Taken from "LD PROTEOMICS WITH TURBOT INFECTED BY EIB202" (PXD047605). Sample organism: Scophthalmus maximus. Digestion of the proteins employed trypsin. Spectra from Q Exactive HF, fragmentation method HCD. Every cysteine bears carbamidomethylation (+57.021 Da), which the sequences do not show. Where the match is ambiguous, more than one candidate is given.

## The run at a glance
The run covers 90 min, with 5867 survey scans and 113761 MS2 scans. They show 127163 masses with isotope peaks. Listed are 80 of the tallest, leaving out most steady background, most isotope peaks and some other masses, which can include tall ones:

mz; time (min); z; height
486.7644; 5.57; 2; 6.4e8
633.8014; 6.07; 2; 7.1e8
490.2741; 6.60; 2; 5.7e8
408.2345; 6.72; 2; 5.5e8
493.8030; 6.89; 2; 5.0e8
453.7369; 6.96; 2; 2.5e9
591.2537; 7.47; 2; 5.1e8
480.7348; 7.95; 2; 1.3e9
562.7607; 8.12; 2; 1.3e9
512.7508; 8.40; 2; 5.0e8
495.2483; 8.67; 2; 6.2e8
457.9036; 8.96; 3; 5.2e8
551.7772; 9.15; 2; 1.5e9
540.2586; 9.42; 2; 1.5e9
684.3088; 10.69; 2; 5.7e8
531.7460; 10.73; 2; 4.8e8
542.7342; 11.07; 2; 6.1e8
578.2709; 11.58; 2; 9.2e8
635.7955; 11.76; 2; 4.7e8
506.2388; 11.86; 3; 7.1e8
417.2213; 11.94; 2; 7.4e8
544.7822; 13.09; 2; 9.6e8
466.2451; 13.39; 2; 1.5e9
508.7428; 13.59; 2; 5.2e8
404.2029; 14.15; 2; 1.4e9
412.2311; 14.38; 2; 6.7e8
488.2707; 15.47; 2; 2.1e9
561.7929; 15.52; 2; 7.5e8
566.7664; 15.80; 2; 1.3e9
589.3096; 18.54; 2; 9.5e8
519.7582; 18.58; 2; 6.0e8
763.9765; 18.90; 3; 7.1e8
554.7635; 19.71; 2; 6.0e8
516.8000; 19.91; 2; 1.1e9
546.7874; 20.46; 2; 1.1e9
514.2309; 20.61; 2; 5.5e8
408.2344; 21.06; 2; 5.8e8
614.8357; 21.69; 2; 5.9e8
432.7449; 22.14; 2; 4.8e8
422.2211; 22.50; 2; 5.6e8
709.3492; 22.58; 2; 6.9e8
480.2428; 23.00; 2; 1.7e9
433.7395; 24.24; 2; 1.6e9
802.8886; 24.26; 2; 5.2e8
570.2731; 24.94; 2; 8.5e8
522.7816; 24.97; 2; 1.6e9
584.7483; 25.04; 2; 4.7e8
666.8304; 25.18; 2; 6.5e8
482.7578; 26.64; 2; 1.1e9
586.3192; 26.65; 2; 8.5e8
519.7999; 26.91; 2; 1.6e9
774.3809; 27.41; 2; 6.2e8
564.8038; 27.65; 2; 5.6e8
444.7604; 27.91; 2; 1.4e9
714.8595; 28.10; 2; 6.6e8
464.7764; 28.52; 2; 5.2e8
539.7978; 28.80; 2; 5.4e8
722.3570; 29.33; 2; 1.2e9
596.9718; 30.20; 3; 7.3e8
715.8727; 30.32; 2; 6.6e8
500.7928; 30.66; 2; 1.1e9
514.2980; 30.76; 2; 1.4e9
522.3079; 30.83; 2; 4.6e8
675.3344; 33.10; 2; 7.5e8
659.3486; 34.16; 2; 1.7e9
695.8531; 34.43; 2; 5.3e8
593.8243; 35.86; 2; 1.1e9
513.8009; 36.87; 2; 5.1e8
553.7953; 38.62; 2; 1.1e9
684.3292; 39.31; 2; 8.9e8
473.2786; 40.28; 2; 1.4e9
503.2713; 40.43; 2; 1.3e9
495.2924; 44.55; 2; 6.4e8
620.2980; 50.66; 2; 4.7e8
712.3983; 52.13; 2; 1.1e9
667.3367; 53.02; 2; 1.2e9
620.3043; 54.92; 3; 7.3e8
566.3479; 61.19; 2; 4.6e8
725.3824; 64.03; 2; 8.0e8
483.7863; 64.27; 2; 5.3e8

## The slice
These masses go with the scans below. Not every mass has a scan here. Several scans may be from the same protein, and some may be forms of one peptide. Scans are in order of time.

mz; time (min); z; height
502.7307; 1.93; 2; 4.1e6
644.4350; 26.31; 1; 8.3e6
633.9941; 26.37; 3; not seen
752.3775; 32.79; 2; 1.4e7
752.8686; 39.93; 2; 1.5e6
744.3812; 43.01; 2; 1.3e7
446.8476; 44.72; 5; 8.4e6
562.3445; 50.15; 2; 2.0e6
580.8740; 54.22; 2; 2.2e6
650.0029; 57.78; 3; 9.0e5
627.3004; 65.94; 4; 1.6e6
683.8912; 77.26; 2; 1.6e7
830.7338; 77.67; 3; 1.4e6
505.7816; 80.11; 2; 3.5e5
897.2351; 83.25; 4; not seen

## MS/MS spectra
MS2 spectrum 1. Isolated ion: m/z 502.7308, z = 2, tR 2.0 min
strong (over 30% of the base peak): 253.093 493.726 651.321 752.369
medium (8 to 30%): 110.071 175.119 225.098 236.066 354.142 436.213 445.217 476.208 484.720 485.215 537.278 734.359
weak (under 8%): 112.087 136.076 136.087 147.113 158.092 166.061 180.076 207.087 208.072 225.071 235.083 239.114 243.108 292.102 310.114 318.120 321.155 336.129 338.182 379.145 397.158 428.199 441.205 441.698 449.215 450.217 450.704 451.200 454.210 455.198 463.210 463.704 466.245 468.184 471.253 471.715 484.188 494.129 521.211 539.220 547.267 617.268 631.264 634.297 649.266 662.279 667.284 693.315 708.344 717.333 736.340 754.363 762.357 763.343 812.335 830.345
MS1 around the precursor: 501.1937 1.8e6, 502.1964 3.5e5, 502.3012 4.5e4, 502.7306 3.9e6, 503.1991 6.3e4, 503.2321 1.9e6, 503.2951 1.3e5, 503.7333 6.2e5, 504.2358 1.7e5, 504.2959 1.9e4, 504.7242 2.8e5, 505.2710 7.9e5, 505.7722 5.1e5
Putative peptide: DHTNAQYR
Match confidence: very high, 99%
From: NADH dehydrogenase [ubiquinone] iron-sulfur protein 3, mitochondrial (SMAX5B_005351, A0A2U9BBE7)
Fragment ions:
mz,ion
110.071,imm H
112.087,imm R-NH3
136.076,imm Y
158.092,y1-NH3
175.119,y1
225.098,a2
235.083,b2-H2O
239.114,internal HT
253.093,b2
321.155,y2-NH3
336.129,b3-H2O
338.182,y2
354.142,b3
436.213,y7-H2O++
445.217,y7++
449.215,y3-NH3
466.245,y3
468.184,b4
493.726,prec-H2O++
521.211,b5-H2O
537.278,y4
539.220,b5
634.297,y5-NH3
649.266,b6-H2O
651.321,y5
667.284,b6
734.359,y6-H2O
752.369,y6
812.335,b7-H2O
830.345,b7

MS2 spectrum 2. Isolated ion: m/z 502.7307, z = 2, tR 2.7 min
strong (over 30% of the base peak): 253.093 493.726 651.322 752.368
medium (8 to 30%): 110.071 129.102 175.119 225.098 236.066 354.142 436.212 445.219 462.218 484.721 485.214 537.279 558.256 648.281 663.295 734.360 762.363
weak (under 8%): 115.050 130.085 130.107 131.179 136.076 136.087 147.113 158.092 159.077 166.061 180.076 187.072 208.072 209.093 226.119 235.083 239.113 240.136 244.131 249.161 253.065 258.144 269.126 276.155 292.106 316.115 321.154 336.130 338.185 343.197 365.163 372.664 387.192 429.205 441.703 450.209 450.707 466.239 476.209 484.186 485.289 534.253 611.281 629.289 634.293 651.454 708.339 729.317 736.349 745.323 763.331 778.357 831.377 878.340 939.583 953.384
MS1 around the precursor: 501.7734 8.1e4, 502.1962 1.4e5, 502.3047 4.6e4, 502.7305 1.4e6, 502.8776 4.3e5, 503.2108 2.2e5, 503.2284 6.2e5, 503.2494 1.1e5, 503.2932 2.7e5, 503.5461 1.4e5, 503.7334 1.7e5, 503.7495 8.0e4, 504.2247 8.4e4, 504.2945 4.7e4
Same precursor as scan 1. The peaks in common include scan 1's b3, y1, y2, y3, y4, y5, y6 and y7++.
Putative peptide: DHTNAQYR
Match confidence: very high, 99%
From: NADH dehydrogenase [ubiquinone] iron-sulfur protein 3, mitochondrial (SMAX5B_005351, A0A2U9BBE7)
Fragment ions:
mz,ion
110.071,imm H
136.076,imm Y
158.092,y1-NH3
175.119,y1
225.098,a2
235.083,b2-H2O
239.113,internal HT
253.093,b2
321.154,y2-NH3
336.130,b3-H2O
338.185,y2
354.142,b3
436.212,y7-H2O++
445.219,y7++
466.239,y3
493.726,prec-H2O++
537.279,y4
634.293,y5-NH3
651.322,y5
734.360,y6-H2O
752.368,y6

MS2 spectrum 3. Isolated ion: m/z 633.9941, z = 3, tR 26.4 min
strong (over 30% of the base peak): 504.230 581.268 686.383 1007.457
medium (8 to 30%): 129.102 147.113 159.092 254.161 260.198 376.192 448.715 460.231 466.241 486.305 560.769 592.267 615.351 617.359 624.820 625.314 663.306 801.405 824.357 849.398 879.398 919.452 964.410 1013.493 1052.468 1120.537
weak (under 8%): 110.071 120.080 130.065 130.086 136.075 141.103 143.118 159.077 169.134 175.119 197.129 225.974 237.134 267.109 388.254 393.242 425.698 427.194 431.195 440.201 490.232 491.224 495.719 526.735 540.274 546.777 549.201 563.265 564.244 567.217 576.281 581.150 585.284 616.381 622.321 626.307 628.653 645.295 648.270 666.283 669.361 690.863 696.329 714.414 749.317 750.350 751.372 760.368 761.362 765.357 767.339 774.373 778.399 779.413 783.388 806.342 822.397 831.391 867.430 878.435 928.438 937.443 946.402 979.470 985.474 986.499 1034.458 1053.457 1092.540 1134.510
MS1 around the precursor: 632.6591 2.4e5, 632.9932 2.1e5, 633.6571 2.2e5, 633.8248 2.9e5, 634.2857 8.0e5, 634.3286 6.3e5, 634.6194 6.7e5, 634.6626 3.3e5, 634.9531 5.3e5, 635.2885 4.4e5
Putative peptide: VSHNQLTSLPAETCTLK selected as M+1
Match confidence: high, 85%
From: Leucine-rich repeat protein SHOC-2 (lrrc40, A0A2U9C582)
Fragment ions:
mz,ion
110.071,imm H
129.102,y1-H2O
130.086,y1-NH3
147.113,y1
260.198,y2
376.192,y6++
425.698,b8-NH3++
460.231,y8++
622.321,y5
751.372,y6
761.362,b14-NH3++
779.413,y14-H2O++
822.397,y7
867.430,b8
919.452,y8

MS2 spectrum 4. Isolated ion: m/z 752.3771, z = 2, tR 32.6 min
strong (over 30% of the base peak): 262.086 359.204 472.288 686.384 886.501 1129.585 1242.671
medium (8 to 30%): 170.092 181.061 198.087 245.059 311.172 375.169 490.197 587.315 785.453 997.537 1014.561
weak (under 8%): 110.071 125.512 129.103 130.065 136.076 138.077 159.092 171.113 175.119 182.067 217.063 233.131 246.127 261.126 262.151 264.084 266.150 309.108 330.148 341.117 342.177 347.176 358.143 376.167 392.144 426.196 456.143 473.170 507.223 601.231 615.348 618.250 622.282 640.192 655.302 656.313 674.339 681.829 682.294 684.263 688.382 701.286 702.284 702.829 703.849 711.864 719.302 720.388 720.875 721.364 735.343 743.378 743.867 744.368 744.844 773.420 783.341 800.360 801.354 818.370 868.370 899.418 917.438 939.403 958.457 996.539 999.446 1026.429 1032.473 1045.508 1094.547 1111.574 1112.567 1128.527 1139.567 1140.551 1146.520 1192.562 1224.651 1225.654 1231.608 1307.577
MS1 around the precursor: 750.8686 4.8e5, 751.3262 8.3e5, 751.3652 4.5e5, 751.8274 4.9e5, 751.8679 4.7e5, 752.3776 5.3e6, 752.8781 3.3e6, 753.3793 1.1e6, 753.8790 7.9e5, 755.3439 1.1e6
Putative peptide: NM(ox)IDQTVVDIPSR
Match confidence: very high, 99%
From: NADH dehydrogenase [ubiquinone] iron-sulfur protein 3, mitochondrial (SMAX5B_005351, A0A2U9BBE7)
Fragment ions:
mz,ion
175.119,y1
198.087,b2-CH4SO
233.131,internal M(ox)I-CO
245.059,b2-NH3
261.126,internal M(ox)I
262.086,b2
262.151,y2
311.172,b3-CH4SO
342.177,y3-NH3
347.176,a3
358.143,b3-NH3
359.204,y3
375.169,b3
426.196,b4-CH4SO
472.288,y4
473.170,b4-NH3
490.197,b4
587.315,y5
601.231,b5-NH3
618.250,b5
655.302,b6-CH4SO
686.384,y6
701.286,b6-H2O
719.302,b6
743.378,prec-H2O++
743.867,prec-NH3++
744.368,prec-NH3++ M+1
785.453,y7
800.360,b7-H2O
818.370,b7
886.501,y8
917.438,b8
996.539,y9-H2O
997.537,y9-NH3
1014.561,y9
1032.473,b9
1111.574,y10-H2O
1112.567,y10-NH3
1128.527,b10-NH3
1129.585,y10
1224.651,y11-H2O
1225.654,y11-NH3
1242.671,y11

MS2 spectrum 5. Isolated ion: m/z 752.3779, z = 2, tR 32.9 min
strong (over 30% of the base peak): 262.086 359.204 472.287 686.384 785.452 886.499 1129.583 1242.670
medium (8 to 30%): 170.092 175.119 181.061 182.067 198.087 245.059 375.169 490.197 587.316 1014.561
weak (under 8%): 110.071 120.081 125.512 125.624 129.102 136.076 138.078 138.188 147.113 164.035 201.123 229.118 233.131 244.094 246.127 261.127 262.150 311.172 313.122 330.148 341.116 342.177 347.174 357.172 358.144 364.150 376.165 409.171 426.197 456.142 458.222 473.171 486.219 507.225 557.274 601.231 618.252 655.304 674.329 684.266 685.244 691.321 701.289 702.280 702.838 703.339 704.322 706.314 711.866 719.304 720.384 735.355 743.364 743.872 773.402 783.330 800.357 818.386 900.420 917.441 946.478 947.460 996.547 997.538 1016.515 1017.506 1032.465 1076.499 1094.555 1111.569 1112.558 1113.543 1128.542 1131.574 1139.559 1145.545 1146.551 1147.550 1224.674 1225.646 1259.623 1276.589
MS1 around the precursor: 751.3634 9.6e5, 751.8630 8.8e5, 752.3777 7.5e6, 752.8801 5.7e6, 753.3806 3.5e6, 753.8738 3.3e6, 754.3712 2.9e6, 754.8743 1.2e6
Same precursor as scan 4 and at about the same time. The peaks in common include scan 4's y4, y5, y6, y7, y8, y9, y10 and y11.
Putative peptide: NM(ox)IDQTVVDIPSR
Match confidence: very high, 99%
From: NADH dehydrogenase [ubiquinone] iron-sulfur protein 3, mitochondrial (SMAX5B_005351, A0A2U9BBE7)
Fragment ions:
mz,ion
175.119,y1
198.087,b2-CH4SO
201.123,internal TV
229.118,internal ID
233.131,internal M(ox)I-CO
244.094,internal DQ
245.059,b2-NH3
261.127,internal M(ox)I
262.086,b2
262.150,y2
311.172,b3-CH4SO
342.177,y3-NH3
347.174,a3
358.144,b3-NH3
359.204,y3
375.169,b3
426.197,b4-CH4SO
458.222,internal IDQT
472.287,y4
473.171,b4-NH3
490.197,b4
587.316,y5
601.231,b5-NH3
618.252,b5
655.304,b6-CH4SO
686.384,y6
701.289,b6-H2O
702.280,b6-NH3
719.304,b6
785.452,y7
800.357,b7-H2O
886.499,y8
900.420,b8-NH3
917.441,b8
996.547,y9-H2O
997.538,y9-NH3
1014.561,y9
1032.465,b9
1111.569,y10-H2O
1112.558,y10-NH3
1129.583,y10
1145.545,b10
1225.646,y11-NH3
1242.670,y11

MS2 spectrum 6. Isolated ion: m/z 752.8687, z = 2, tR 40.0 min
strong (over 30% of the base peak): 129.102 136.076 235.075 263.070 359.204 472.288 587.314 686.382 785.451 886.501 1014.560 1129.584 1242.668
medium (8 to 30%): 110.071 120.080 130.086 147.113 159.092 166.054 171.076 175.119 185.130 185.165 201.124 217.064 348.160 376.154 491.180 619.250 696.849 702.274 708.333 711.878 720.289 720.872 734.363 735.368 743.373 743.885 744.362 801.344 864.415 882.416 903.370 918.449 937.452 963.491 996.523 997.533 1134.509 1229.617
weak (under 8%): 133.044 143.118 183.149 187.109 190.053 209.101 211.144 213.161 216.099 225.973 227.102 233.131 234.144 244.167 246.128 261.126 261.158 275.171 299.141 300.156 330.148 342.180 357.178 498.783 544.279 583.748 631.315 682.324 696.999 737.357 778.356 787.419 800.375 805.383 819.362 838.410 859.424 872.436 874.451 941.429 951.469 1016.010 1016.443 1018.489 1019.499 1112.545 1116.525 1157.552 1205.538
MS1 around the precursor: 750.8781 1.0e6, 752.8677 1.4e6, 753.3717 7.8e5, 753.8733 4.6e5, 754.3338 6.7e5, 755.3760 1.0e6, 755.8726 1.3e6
Compared with scan 5, this peptide measures about 0.98 Da heavier. Shared peaks include that scan's y4, y5, y6, y7, y8, y9, y10 and y11. Shifted by that mass: scan 5's b2 to 263.070, b3 to 376.154, b4 to 491.180, b6 to 720.289.
Putative peptide: N(deam)M(ox)IDQTVVDIPSR
Match confidence: very high, 99%
From: NADH dehydrogenase [ubiquinone] iron-sulfur protein 3, mitochondrial (SMAX5B_005351, A0A2U9BBE7)
Fragment ions:
mz,ion
175.119,y1
183.149,internal IP-CO
201.124,internal TV
211.144,internal IP
233.131,internal M(ox)I-CO
235.075,a2
261.126,internal M(ox)I
263.070,b2
342.180,y3-NH3
348.160,a3
357.178,internal IDQ
359.204,y3
376.154,b3
472.288,y4
491.180,b4
587.314,y5
686.382,y6
702.274,b6-H2O
720.289,b6
720.872,prec-CH4SO++
744.362,prec-NH3++
785.451,y7
801.344,b7-H2O
819.362,b7
886.501,y8
997.533,y9-NH3
1014.560,y9
1129.584,y10
1242.668,y11

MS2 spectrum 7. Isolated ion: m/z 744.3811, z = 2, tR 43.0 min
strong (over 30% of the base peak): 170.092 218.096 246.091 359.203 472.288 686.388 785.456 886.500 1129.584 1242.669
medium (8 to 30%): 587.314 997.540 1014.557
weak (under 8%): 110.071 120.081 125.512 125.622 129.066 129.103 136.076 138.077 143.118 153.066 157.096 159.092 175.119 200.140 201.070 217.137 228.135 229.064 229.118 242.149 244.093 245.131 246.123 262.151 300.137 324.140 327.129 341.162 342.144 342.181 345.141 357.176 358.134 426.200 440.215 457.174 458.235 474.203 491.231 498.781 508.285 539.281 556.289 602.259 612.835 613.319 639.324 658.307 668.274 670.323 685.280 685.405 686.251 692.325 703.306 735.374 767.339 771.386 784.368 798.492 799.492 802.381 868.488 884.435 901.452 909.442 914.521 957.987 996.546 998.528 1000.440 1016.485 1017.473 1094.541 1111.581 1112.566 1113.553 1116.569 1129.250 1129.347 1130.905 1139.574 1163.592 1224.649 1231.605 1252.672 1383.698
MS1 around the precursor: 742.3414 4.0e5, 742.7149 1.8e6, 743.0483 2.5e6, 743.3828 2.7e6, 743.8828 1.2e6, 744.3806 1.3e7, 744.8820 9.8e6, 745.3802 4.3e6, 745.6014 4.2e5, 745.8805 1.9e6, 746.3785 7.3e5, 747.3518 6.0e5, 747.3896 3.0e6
Against scan 4, the neutral mass is about 15.99 Da lighter. The peaks in common include that scan's y4, y5, y6, y7, y8, y9, y10 and y11. Shifted by that mass: that scan's b2 to 246.091, b4 to 474.203, b5 to 602.259, b6 to 703.306, b7 to 802.381.
Putative peptide: NMIDQTVVDIPSR
Match confidence: very high, 99%
From: NADH dehydrogenase [ubiquinone] iron-sulfur protein 3, mitochondrial (SMAX5B_005351, A0A2U9BBE7)
Fragment ions:
mz,ion
175.119,y1
217.137,internal MI-CO
218.096,a2
229.064,b2-NH3
229.118,internal ID
244.093,internal DQ
245.131,internal MI
246.091,b2
262.151,y2
327.129,internal DQT-H2O
341.162,b3-H2O
342.144,b3-NH3
342.181,y3-NH3
345.141,internal DQT
357.176,internal IDQ
359.203,y3
457.174,b4-NH3
472.288,y4
474.203,b4
498.781,y9-H2O++
556.289,y10-H2O++
587.314,y5
602.259,b5
612.835,y11-H2O++
613.319,y11-NH3++
686.388,y6
703.306,b6
735.374,prec-H2O++
784.368,b7-H2O
785.456,y7
802.381,b7
868.488,y8-H2O
886.500,y8
901.452,b8
996.546,y9-H2O
997.540,y9-NH3
1014.557,y9
1111.581,y10-H2O
1112.566,y10-NH3
1129.584,y10
1224.649,y11-H2O
1242.669,y11

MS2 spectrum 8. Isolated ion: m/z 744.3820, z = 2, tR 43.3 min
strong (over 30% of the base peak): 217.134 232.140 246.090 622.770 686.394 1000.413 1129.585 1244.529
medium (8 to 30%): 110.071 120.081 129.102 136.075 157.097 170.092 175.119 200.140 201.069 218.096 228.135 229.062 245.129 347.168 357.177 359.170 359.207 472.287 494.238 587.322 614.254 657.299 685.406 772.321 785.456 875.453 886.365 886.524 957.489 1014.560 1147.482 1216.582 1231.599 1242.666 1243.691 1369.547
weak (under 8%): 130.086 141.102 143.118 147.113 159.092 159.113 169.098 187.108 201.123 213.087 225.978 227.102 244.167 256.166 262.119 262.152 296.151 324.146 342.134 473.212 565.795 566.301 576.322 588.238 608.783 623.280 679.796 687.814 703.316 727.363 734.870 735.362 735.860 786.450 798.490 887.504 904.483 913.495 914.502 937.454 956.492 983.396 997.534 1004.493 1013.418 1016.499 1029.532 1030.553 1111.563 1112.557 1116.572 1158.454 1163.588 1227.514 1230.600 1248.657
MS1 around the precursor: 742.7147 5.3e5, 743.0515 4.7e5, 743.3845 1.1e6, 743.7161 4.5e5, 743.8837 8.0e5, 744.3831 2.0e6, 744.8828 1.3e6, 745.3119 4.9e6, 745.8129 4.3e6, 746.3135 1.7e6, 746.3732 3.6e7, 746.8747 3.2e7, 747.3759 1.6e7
The same precursor as scan 7 and at about the same time. Recurring here: scan 7's y3, y4, y5, y6, y7, y9, y10 and y11.
Putative peptide: NMIDQTVVDIPSR
Match confidence: very high, 99%
From: NADH dehydrogenase [ubiquinone] iron-sulfur protein 3, mitochondrial (SMAX5B_005351, A0A2U9BBE7)
Fragment ions:
mz,ion
175.119,y1
218.096,a2
229.062,b2-NH3
246.090,b2
262.152,y2
357.177,internal IDQ
359.170,b3
359.207,y3
472.287,y4
587.322,y5
686.394,y6
703.316,b6
735.362,prec-H2O++
735.860,prec-NH3++
785.456,y7
997.534,y9-NH3
1014.560,y9
1111.563,b10-H2O
1112.557,y10-NH3
1129.585,y10
1242.666,y11

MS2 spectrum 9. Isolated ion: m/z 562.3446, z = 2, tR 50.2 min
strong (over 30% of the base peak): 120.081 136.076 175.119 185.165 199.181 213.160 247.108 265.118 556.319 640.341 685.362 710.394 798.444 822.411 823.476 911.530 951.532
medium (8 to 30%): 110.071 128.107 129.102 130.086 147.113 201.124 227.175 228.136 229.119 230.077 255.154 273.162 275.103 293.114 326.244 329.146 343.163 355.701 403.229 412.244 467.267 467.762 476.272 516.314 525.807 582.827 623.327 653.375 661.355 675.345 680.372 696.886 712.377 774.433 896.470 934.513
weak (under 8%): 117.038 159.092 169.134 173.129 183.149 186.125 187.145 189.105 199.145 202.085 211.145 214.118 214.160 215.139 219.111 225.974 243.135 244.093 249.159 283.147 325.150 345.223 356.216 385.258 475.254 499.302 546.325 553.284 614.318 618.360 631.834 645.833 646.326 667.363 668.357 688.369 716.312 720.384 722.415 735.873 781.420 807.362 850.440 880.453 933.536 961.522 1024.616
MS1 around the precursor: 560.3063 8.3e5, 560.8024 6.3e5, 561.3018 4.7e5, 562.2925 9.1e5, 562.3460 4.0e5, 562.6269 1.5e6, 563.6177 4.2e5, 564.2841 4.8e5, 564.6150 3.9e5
Putative peptide: VLLLEGNPLR
Match confidence: very high, 99%
From: Leucine-rich repeat protein SHOC-2 (lrrc40, A0A2U9C582)
Fragment ions:
mz,ion
175.119,y1
185.165,a2
213.160,b2
326.244,b3
356.216,internal LLE
385.258,y3
499.302,y4
556.319,y5
685.362,y6
781.420,y7-NH3
798.444,y7
911.530,y8
1024.616,y9
Apparently also in the isolation window: EYLDNVQLGHILDR/3 at m/z 562.29, with b2 293.114, y3 403.229, y4 516.314, y5 653.375, y6 710.394, y7 823.476, y8 951.532

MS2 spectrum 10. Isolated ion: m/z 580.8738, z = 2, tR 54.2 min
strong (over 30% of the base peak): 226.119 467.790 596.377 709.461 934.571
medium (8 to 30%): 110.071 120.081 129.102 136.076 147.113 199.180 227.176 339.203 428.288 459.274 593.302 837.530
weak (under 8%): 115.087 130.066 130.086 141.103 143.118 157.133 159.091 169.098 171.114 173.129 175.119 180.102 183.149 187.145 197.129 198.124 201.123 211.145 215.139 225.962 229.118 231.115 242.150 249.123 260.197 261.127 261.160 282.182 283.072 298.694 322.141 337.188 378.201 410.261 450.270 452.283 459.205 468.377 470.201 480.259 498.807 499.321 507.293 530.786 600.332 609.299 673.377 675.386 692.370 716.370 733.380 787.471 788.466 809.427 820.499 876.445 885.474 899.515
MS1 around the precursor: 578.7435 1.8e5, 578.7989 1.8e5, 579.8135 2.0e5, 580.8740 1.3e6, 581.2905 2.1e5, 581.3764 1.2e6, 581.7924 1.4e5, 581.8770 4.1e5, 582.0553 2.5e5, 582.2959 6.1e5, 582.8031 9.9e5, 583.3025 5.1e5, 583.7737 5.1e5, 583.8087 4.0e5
Putative peptide: LLPQLPAPALK
Match confidence: very high, 99%
From: Leucine-rich repeat protein SHOC-2 (lrrc40, A0A2U9C582)
Fragment ions:
mz,ion
129.102,y1-H2O
130.086,y1-NH3
141.103,internal PA-CO
147.113,y1
169.098,internal PA
183.149,internal LP-CO
198.124,internal PQ-CO
199.180,a2
211.145,internal LP
226.119,internal PQ
227.176,b2
242.150,internal QL
260.197,y2
282.182,internal LPA
298.694,y6++
337.188,internal PAPA
339.203,internal LPQ
428.288,y4
450.270,internal PAPAL
452.283,b4
459.274,y9-NH3++
467.790,y9++
499.321,y5
507.293,internal PQLPA
596.377,y6
709.461,y7
820.499,y8-NH3
934.571,y9

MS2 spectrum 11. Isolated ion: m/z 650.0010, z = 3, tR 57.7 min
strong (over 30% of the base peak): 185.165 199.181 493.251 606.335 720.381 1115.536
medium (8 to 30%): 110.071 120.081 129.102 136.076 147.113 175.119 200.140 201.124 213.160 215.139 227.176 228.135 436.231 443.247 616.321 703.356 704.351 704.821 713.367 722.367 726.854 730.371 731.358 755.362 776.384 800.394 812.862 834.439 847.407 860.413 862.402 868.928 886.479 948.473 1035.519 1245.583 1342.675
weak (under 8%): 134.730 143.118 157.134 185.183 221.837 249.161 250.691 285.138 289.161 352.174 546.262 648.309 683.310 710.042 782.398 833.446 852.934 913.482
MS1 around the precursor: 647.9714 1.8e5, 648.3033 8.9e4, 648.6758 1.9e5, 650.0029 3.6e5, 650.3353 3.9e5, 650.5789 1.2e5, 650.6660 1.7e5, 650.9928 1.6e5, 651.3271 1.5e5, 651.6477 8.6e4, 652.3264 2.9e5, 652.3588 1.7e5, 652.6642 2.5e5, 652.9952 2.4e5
Putative peptide: LVEFHSSLSDLNLGFNR
Match confidence: very high, 99%
From: Leucine-rich repeat protein SHOC-2 (lrrc40, A0A2U9C582)
Fragment ions:
mz,ion
110.071,imm H
120.081,imm F
175.119,y1
185.165,a2
200.140,internal LN-CO
201.124,internal SL
213.160,b2
228.135,internal LN
289.161,y2
352.174,y6-NH3++
436.231,y3
493.251,y4
606.335,y5
703.356,y6-NH3
713.367,b6
720.381,y6
730.371,y13++
782.398,b7-H2O
800.394,b7
913.482,b8
948.473,y8
1035.519,y9
1115.536,b10
1342.675,b12

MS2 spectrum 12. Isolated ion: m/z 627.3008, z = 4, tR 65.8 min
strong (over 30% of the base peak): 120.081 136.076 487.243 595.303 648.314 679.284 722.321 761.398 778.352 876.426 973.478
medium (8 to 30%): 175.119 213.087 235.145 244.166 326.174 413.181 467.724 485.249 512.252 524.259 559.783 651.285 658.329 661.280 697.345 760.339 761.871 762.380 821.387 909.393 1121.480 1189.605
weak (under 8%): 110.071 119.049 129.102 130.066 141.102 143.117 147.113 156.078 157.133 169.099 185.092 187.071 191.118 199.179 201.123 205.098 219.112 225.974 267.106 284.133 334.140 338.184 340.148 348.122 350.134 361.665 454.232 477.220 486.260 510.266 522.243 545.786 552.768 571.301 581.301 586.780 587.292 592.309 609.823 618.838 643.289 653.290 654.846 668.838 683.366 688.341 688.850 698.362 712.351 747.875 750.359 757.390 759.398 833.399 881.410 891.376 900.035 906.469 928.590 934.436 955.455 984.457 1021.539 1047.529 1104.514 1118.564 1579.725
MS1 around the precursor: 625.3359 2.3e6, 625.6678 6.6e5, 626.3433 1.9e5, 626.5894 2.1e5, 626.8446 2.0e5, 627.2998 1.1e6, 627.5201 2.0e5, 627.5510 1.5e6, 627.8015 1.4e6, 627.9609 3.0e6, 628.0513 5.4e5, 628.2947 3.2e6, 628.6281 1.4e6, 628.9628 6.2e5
Putative peptide: PADAVTHNQLAAFGEYVAEMM(ox)PK
Match confidence: low, 55%
Runners-up: PADAVTHNQLAAFGEYVAEM(ox)MPK - low, 40%
The peaks do not settle the modification site.
From: NADH dehydrogenase [ubiquinone] iron-sulfur protein 3, mitochondrial (SMAX5B_005351, A0A2U9BBE7)
Fragment ions (top candidate):
mz,ion
110.071,imm H
120.081,imm F
129.102,y1-H2O
136.076,imm Y
141.102,a2
147.113,y1
169.099,b2
187.071,internal AD
191.118,internal AF-CO
201.123,internal VT
205.098,internal FG
219.112,internal AF
244.166,y2
334.140,internal FGE
338.184,internal VTH
350.134,internal GEY
361.665,y6++
454.232,b5
467.724,b9++
522.243,y4
524.259,b10++
559.783,b11++
587.292,y5-CH4SO
595.303,b12++
651.285,y5
658.329,y6-CH4SO
668.838,b13++
688.341,b14-H2O++
688.850,b14-H2O++ M+1
697.345,b14++
722.321,y6
757.390,y7-CH4SO
761.871,b15++
821.387,y7
934.436,b9
984.457,y8
1047.529,b10
1118.564,b11
1189.605,b12

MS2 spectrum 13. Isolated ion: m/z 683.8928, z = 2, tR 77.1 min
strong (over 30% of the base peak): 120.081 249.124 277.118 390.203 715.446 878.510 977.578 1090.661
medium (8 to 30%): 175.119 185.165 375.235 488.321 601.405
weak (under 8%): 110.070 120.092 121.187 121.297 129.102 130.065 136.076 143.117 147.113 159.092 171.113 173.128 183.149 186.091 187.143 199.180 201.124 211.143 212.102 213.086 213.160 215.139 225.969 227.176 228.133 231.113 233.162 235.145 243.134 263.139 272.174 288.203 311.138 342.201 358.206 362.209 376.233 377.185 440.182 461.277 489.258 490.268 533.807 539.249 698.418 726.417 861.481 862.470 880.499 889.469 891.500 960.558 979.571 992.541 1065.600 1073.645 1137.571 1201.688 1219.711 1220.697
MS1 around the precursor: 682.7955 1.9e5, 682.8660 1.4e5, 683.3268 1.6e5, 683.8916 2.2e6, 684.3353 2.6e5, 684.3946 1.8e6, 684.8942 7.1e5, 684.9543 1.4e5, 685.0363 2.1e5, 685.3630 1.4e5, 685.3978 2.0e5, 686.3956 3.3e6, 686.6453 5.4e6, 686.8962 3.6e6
Putative peptide: FEIVYNLLSLR
Match confidence: very high, 99%
From: NADH dehydrogenase [ubiquinone] iron-sulfur protein 3, mitochondrial (SMAX5B_005351, A0A2U9BBE7)
Fragment ions:
mz,ion
120.081,imm F
136.076,imm Y
173.128,internal LS-CO
175.119,y1
185.165,internal IV-CO
199.180,internal LL-CO
201.124,internal LS
213.160,internal IV
215.139,internal EI-CO
227.176,internal LL
228.133,internal NL
235.145,internal VY-CO
243.134,internal EI
249.124,a2
263.139,internal VY
277.118,b2
288.203,y2
342.201,internal EIV
358.206,y3-NH3
362.209,a3
375.235,y3
377.185,internal VYN
390.203,b3
488.321,y4
490.268,internal IVYN
601.405,y5
698.418,y6-NH3
715.446,y6
861.481,y7-NH3
878.510,y7
960.558,y8-NH3
977.578,y8
992.541,b8
1073.645,y9-NH3
1090.661,y9
1201.688,y10-H2O
1219.711,y10

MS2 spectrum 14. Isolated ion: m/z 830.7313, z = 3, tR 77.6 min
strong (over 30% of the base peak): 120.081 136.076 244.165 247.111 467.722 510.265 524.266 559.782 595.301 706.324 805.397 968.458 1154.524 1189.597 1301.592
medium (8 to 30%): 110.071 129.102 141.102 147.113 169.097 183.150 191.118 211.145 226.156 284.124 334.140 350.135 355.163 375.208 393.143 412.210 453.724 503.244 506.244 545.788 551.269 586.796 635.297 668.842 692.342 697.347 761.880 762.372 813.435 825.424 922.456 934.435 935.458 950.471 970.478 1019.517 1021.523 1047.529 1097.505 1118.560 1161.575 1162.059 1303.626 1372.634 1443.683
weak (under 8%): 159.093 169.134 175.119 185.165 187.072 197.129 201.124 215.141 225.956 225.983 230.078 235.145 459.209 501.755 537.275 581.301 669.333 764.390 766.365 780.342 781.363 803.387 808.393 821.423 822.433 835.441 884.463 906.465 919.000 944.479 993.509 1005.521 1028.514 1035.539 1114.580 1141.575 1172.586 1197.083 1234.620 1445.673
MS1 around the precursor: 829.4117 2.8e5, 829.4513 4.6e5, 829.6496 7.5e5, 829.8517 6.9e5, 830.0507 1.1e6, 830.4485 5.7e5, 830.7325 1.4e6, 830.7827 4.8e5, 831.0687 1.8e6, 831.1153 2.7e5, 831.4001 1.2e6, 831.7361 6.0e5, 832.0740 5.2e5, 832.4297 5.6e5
Putative peptide: PADAVTHNQLAAFGEYVAEMMPK
Match confidence: very high, 99%
From: NADH dehydrogenase [ubiquinone] iron-sulfur protein 3, mitochondrial (SMAX5B_005351, A0A2U9BBE7)
Fragment ions:
mz,ion
110.071,imm H
120.081,imm F
129.102,y1-H2O
136.076,imm Y
141.102,a2
147.113,y1
169.097,b2
187.072,internal AD
201.124,internal VT
226.156,y2-H2O
244.165,y2
284.124,b3
334.140,internal FGE
350.135,internal GEY
355.163,b4
375.208,y3
459.209,b9-NH3++
467.722,b9++
506.244,y4
524.266,b10++
537.275,b6-H2O
551.269,b11-NH3++
559.782,b11++
586.796,b12-NH3++
595.301,b12++
635.297,y5
668.842,b13++
692.342,b7
697.347,b14++
706.324,y6
761.880,b15++
805.397,y7
934.435,b9
968.458,y8
1047.529,b10
1097.505,y9
1118.560,b11
1154.524,y10
1172.586,b12-NH3
1189.597,b12
1197.083,y22++
1301.592,y11
1372.634,y12
1443.683,y13

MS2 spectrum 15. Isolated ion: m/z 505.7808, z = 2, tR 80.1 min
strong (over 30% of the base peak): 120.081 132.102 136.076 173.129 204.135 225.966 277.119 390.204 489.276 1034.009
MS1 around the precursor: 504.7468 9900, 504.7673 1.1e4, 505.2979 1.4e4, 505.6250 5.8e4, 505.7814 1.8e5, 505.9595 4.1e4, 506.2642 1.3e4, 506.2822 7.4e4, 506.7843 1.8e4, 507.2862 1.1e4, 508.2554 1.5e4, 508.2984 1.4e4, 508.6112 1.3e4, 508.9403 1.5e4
Compared with scan 13, the neutral mass is about 356.22 Da lighter. Shared peaks include scan 13's b2 and b3. Shifted by that mass: that scan's y4 to 132.102 (y1 here).
Putative peptide: FEIVYNLL
Match confidence: very high, 99%
From: NADH dehydrogenase [ubiquinone] iron-sulfur protein 3, mitochondrial (SMAX5B_005351, A0A2U9BBE7)
Fragment ions:
mz,ion
120.081,imm F
132.102,y1
136.076,imm Y
277.119,b2
390.204,b3
489.276,b4

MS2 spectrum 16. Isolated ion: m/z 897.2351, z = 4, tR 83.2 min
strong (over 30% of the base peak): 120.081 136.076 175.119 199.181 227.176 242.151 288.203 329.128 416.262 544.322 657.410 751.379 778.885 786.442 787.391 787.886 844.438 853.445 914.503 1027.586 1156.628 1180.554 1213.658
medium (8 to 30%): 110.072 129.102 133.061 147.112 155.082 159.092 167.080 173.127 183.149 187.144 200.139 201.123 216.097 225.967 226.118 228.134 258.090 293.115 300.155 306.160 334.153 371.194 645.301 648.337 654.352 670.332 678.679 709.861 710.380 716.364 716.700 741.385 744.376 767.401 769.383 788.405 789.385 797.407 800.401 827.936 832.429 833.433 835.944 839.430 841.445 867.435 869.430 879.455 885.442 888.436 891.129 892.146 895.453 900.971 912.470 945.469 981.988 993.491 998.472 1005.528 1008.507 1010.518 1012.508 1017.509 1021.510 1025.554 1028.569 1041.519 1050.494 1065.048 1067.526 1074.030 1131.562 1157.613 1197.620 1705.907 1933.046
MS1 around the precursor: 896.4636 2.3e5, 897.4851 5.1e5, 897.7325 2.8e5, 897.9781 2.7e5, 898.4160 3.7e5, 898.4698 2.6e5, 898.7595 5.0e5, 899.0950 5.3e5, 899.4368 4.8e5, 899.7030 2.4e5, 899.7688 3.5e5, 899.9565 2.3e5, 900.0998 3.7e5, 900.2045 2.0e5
Putative peptide: LLPGLTTLDLHDNQLSSLPCALGELQELQQLR
Match confidence: high, 90%
From: Leucine-rich repeat protein SHOC-2 (lrrc40, A0A2U9C582)
Fragment ions:
mz,ion
110.072,imm H
175.119,y1
199.181,a2
227.176,b2
242.151,internal ALG
288.203,y2
300.155,internal LGE
329.128,internal PCA
371.194,internal ELQ
416.262,y3
544.322,y4
657.410,y5
786.442,y6
827.936,y14++
900.971,b17-H2O++
914.503,y7
1027.586,y8
1156.628,y9
1197.620,y21-H2O++
1213.658,y10

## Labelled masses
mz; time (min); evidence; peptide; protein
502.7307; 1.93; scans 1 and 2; DHTNAQYR; NADH dehydrogenase [ubiquinone] iron-sulfur protein 3, mitochondrial (A0A2U9BBE7)
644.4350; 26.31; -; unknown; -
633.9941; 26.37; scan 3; VSHNQLTSLPAETCTLK selected as M+1; lrrc40
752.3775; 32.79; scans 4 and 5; NM(ox)IDQTVVDIPSR; NADH dehydrogenase [ubiquinone] iron-sulfur protein 3, mitochondrial (A0A2U9BBE7)
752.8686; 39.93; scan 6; N(deam)M(ox)IDQTVVDIPSR; NADH dehydrogenase [ubiquinone] iron-sulfur protein 3, mitochondrial (A0A2U9BBE7)
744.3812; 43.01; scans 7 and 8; NMIDQTVVDIPSR; NADH dehydrogenase [ubiquinone] iron-sulfur protein 3, mitochondrial (A0A2U9BBE7)
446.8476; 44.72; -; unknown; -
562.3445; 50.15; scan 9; VLLLEGNPLR; lrrc40
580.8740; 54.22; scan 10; LLPQLPAPALK; lrrc40
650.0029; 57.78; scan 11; LVEFHSSLSDLNLGFNR; lrrc40
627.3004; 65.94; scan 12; PADAVTHNQLAAFGEYVAEMM(ox)PK (site uncertain); NADH dehydrogenase [ubiquinone] iron-sulfur protein 3, mitochondrial (A0A2U9BBE7)
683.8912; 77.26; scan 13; FEIVYNLLSLR; NADH dehydrogenase [ubiquinone] iron-sulfur protein 3, mitochondrial (A0A2U9BBE7)
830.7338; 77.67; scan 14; PADAVTHNQLAAFGEYVAEMMPK; NADH dehydrogenase [ubiquinone] iron-sulfur protein 3, mitochondrial (A0A2U9BBE7)
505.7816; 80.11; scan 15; FEIVYNLL; NADH dehydrogenase [ubiquinone] iron-sulfur protein 3, mitochondrial (A0A2U9BBE7)
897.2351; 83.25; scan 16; LLPGLTTLDLHDNQLSSLPCALGELQELQQLR; lrrc40

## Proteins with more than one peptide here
- Scans 1, 2, 4, 5, 6, 7, 8, 12, 13, 14 and 15: 5 peptides of NADH dehydrogenase [ubiquinone] iron-sulfur protein 3, mitochondrial (SMAX5B_005351, A0A2U9BBE7). These scans cover residues 45-67, 98-118 and 122-132 of its 261 residues.
- Scans 3, 9, 10, 11 and 16: 5 peptides of Leucine-rich repeat protein SHOC-2 (lrrc40, A0A2U9C582). These scans cover residues 103-151, 257-267, 338-347 and 442-458 of its 600 residues.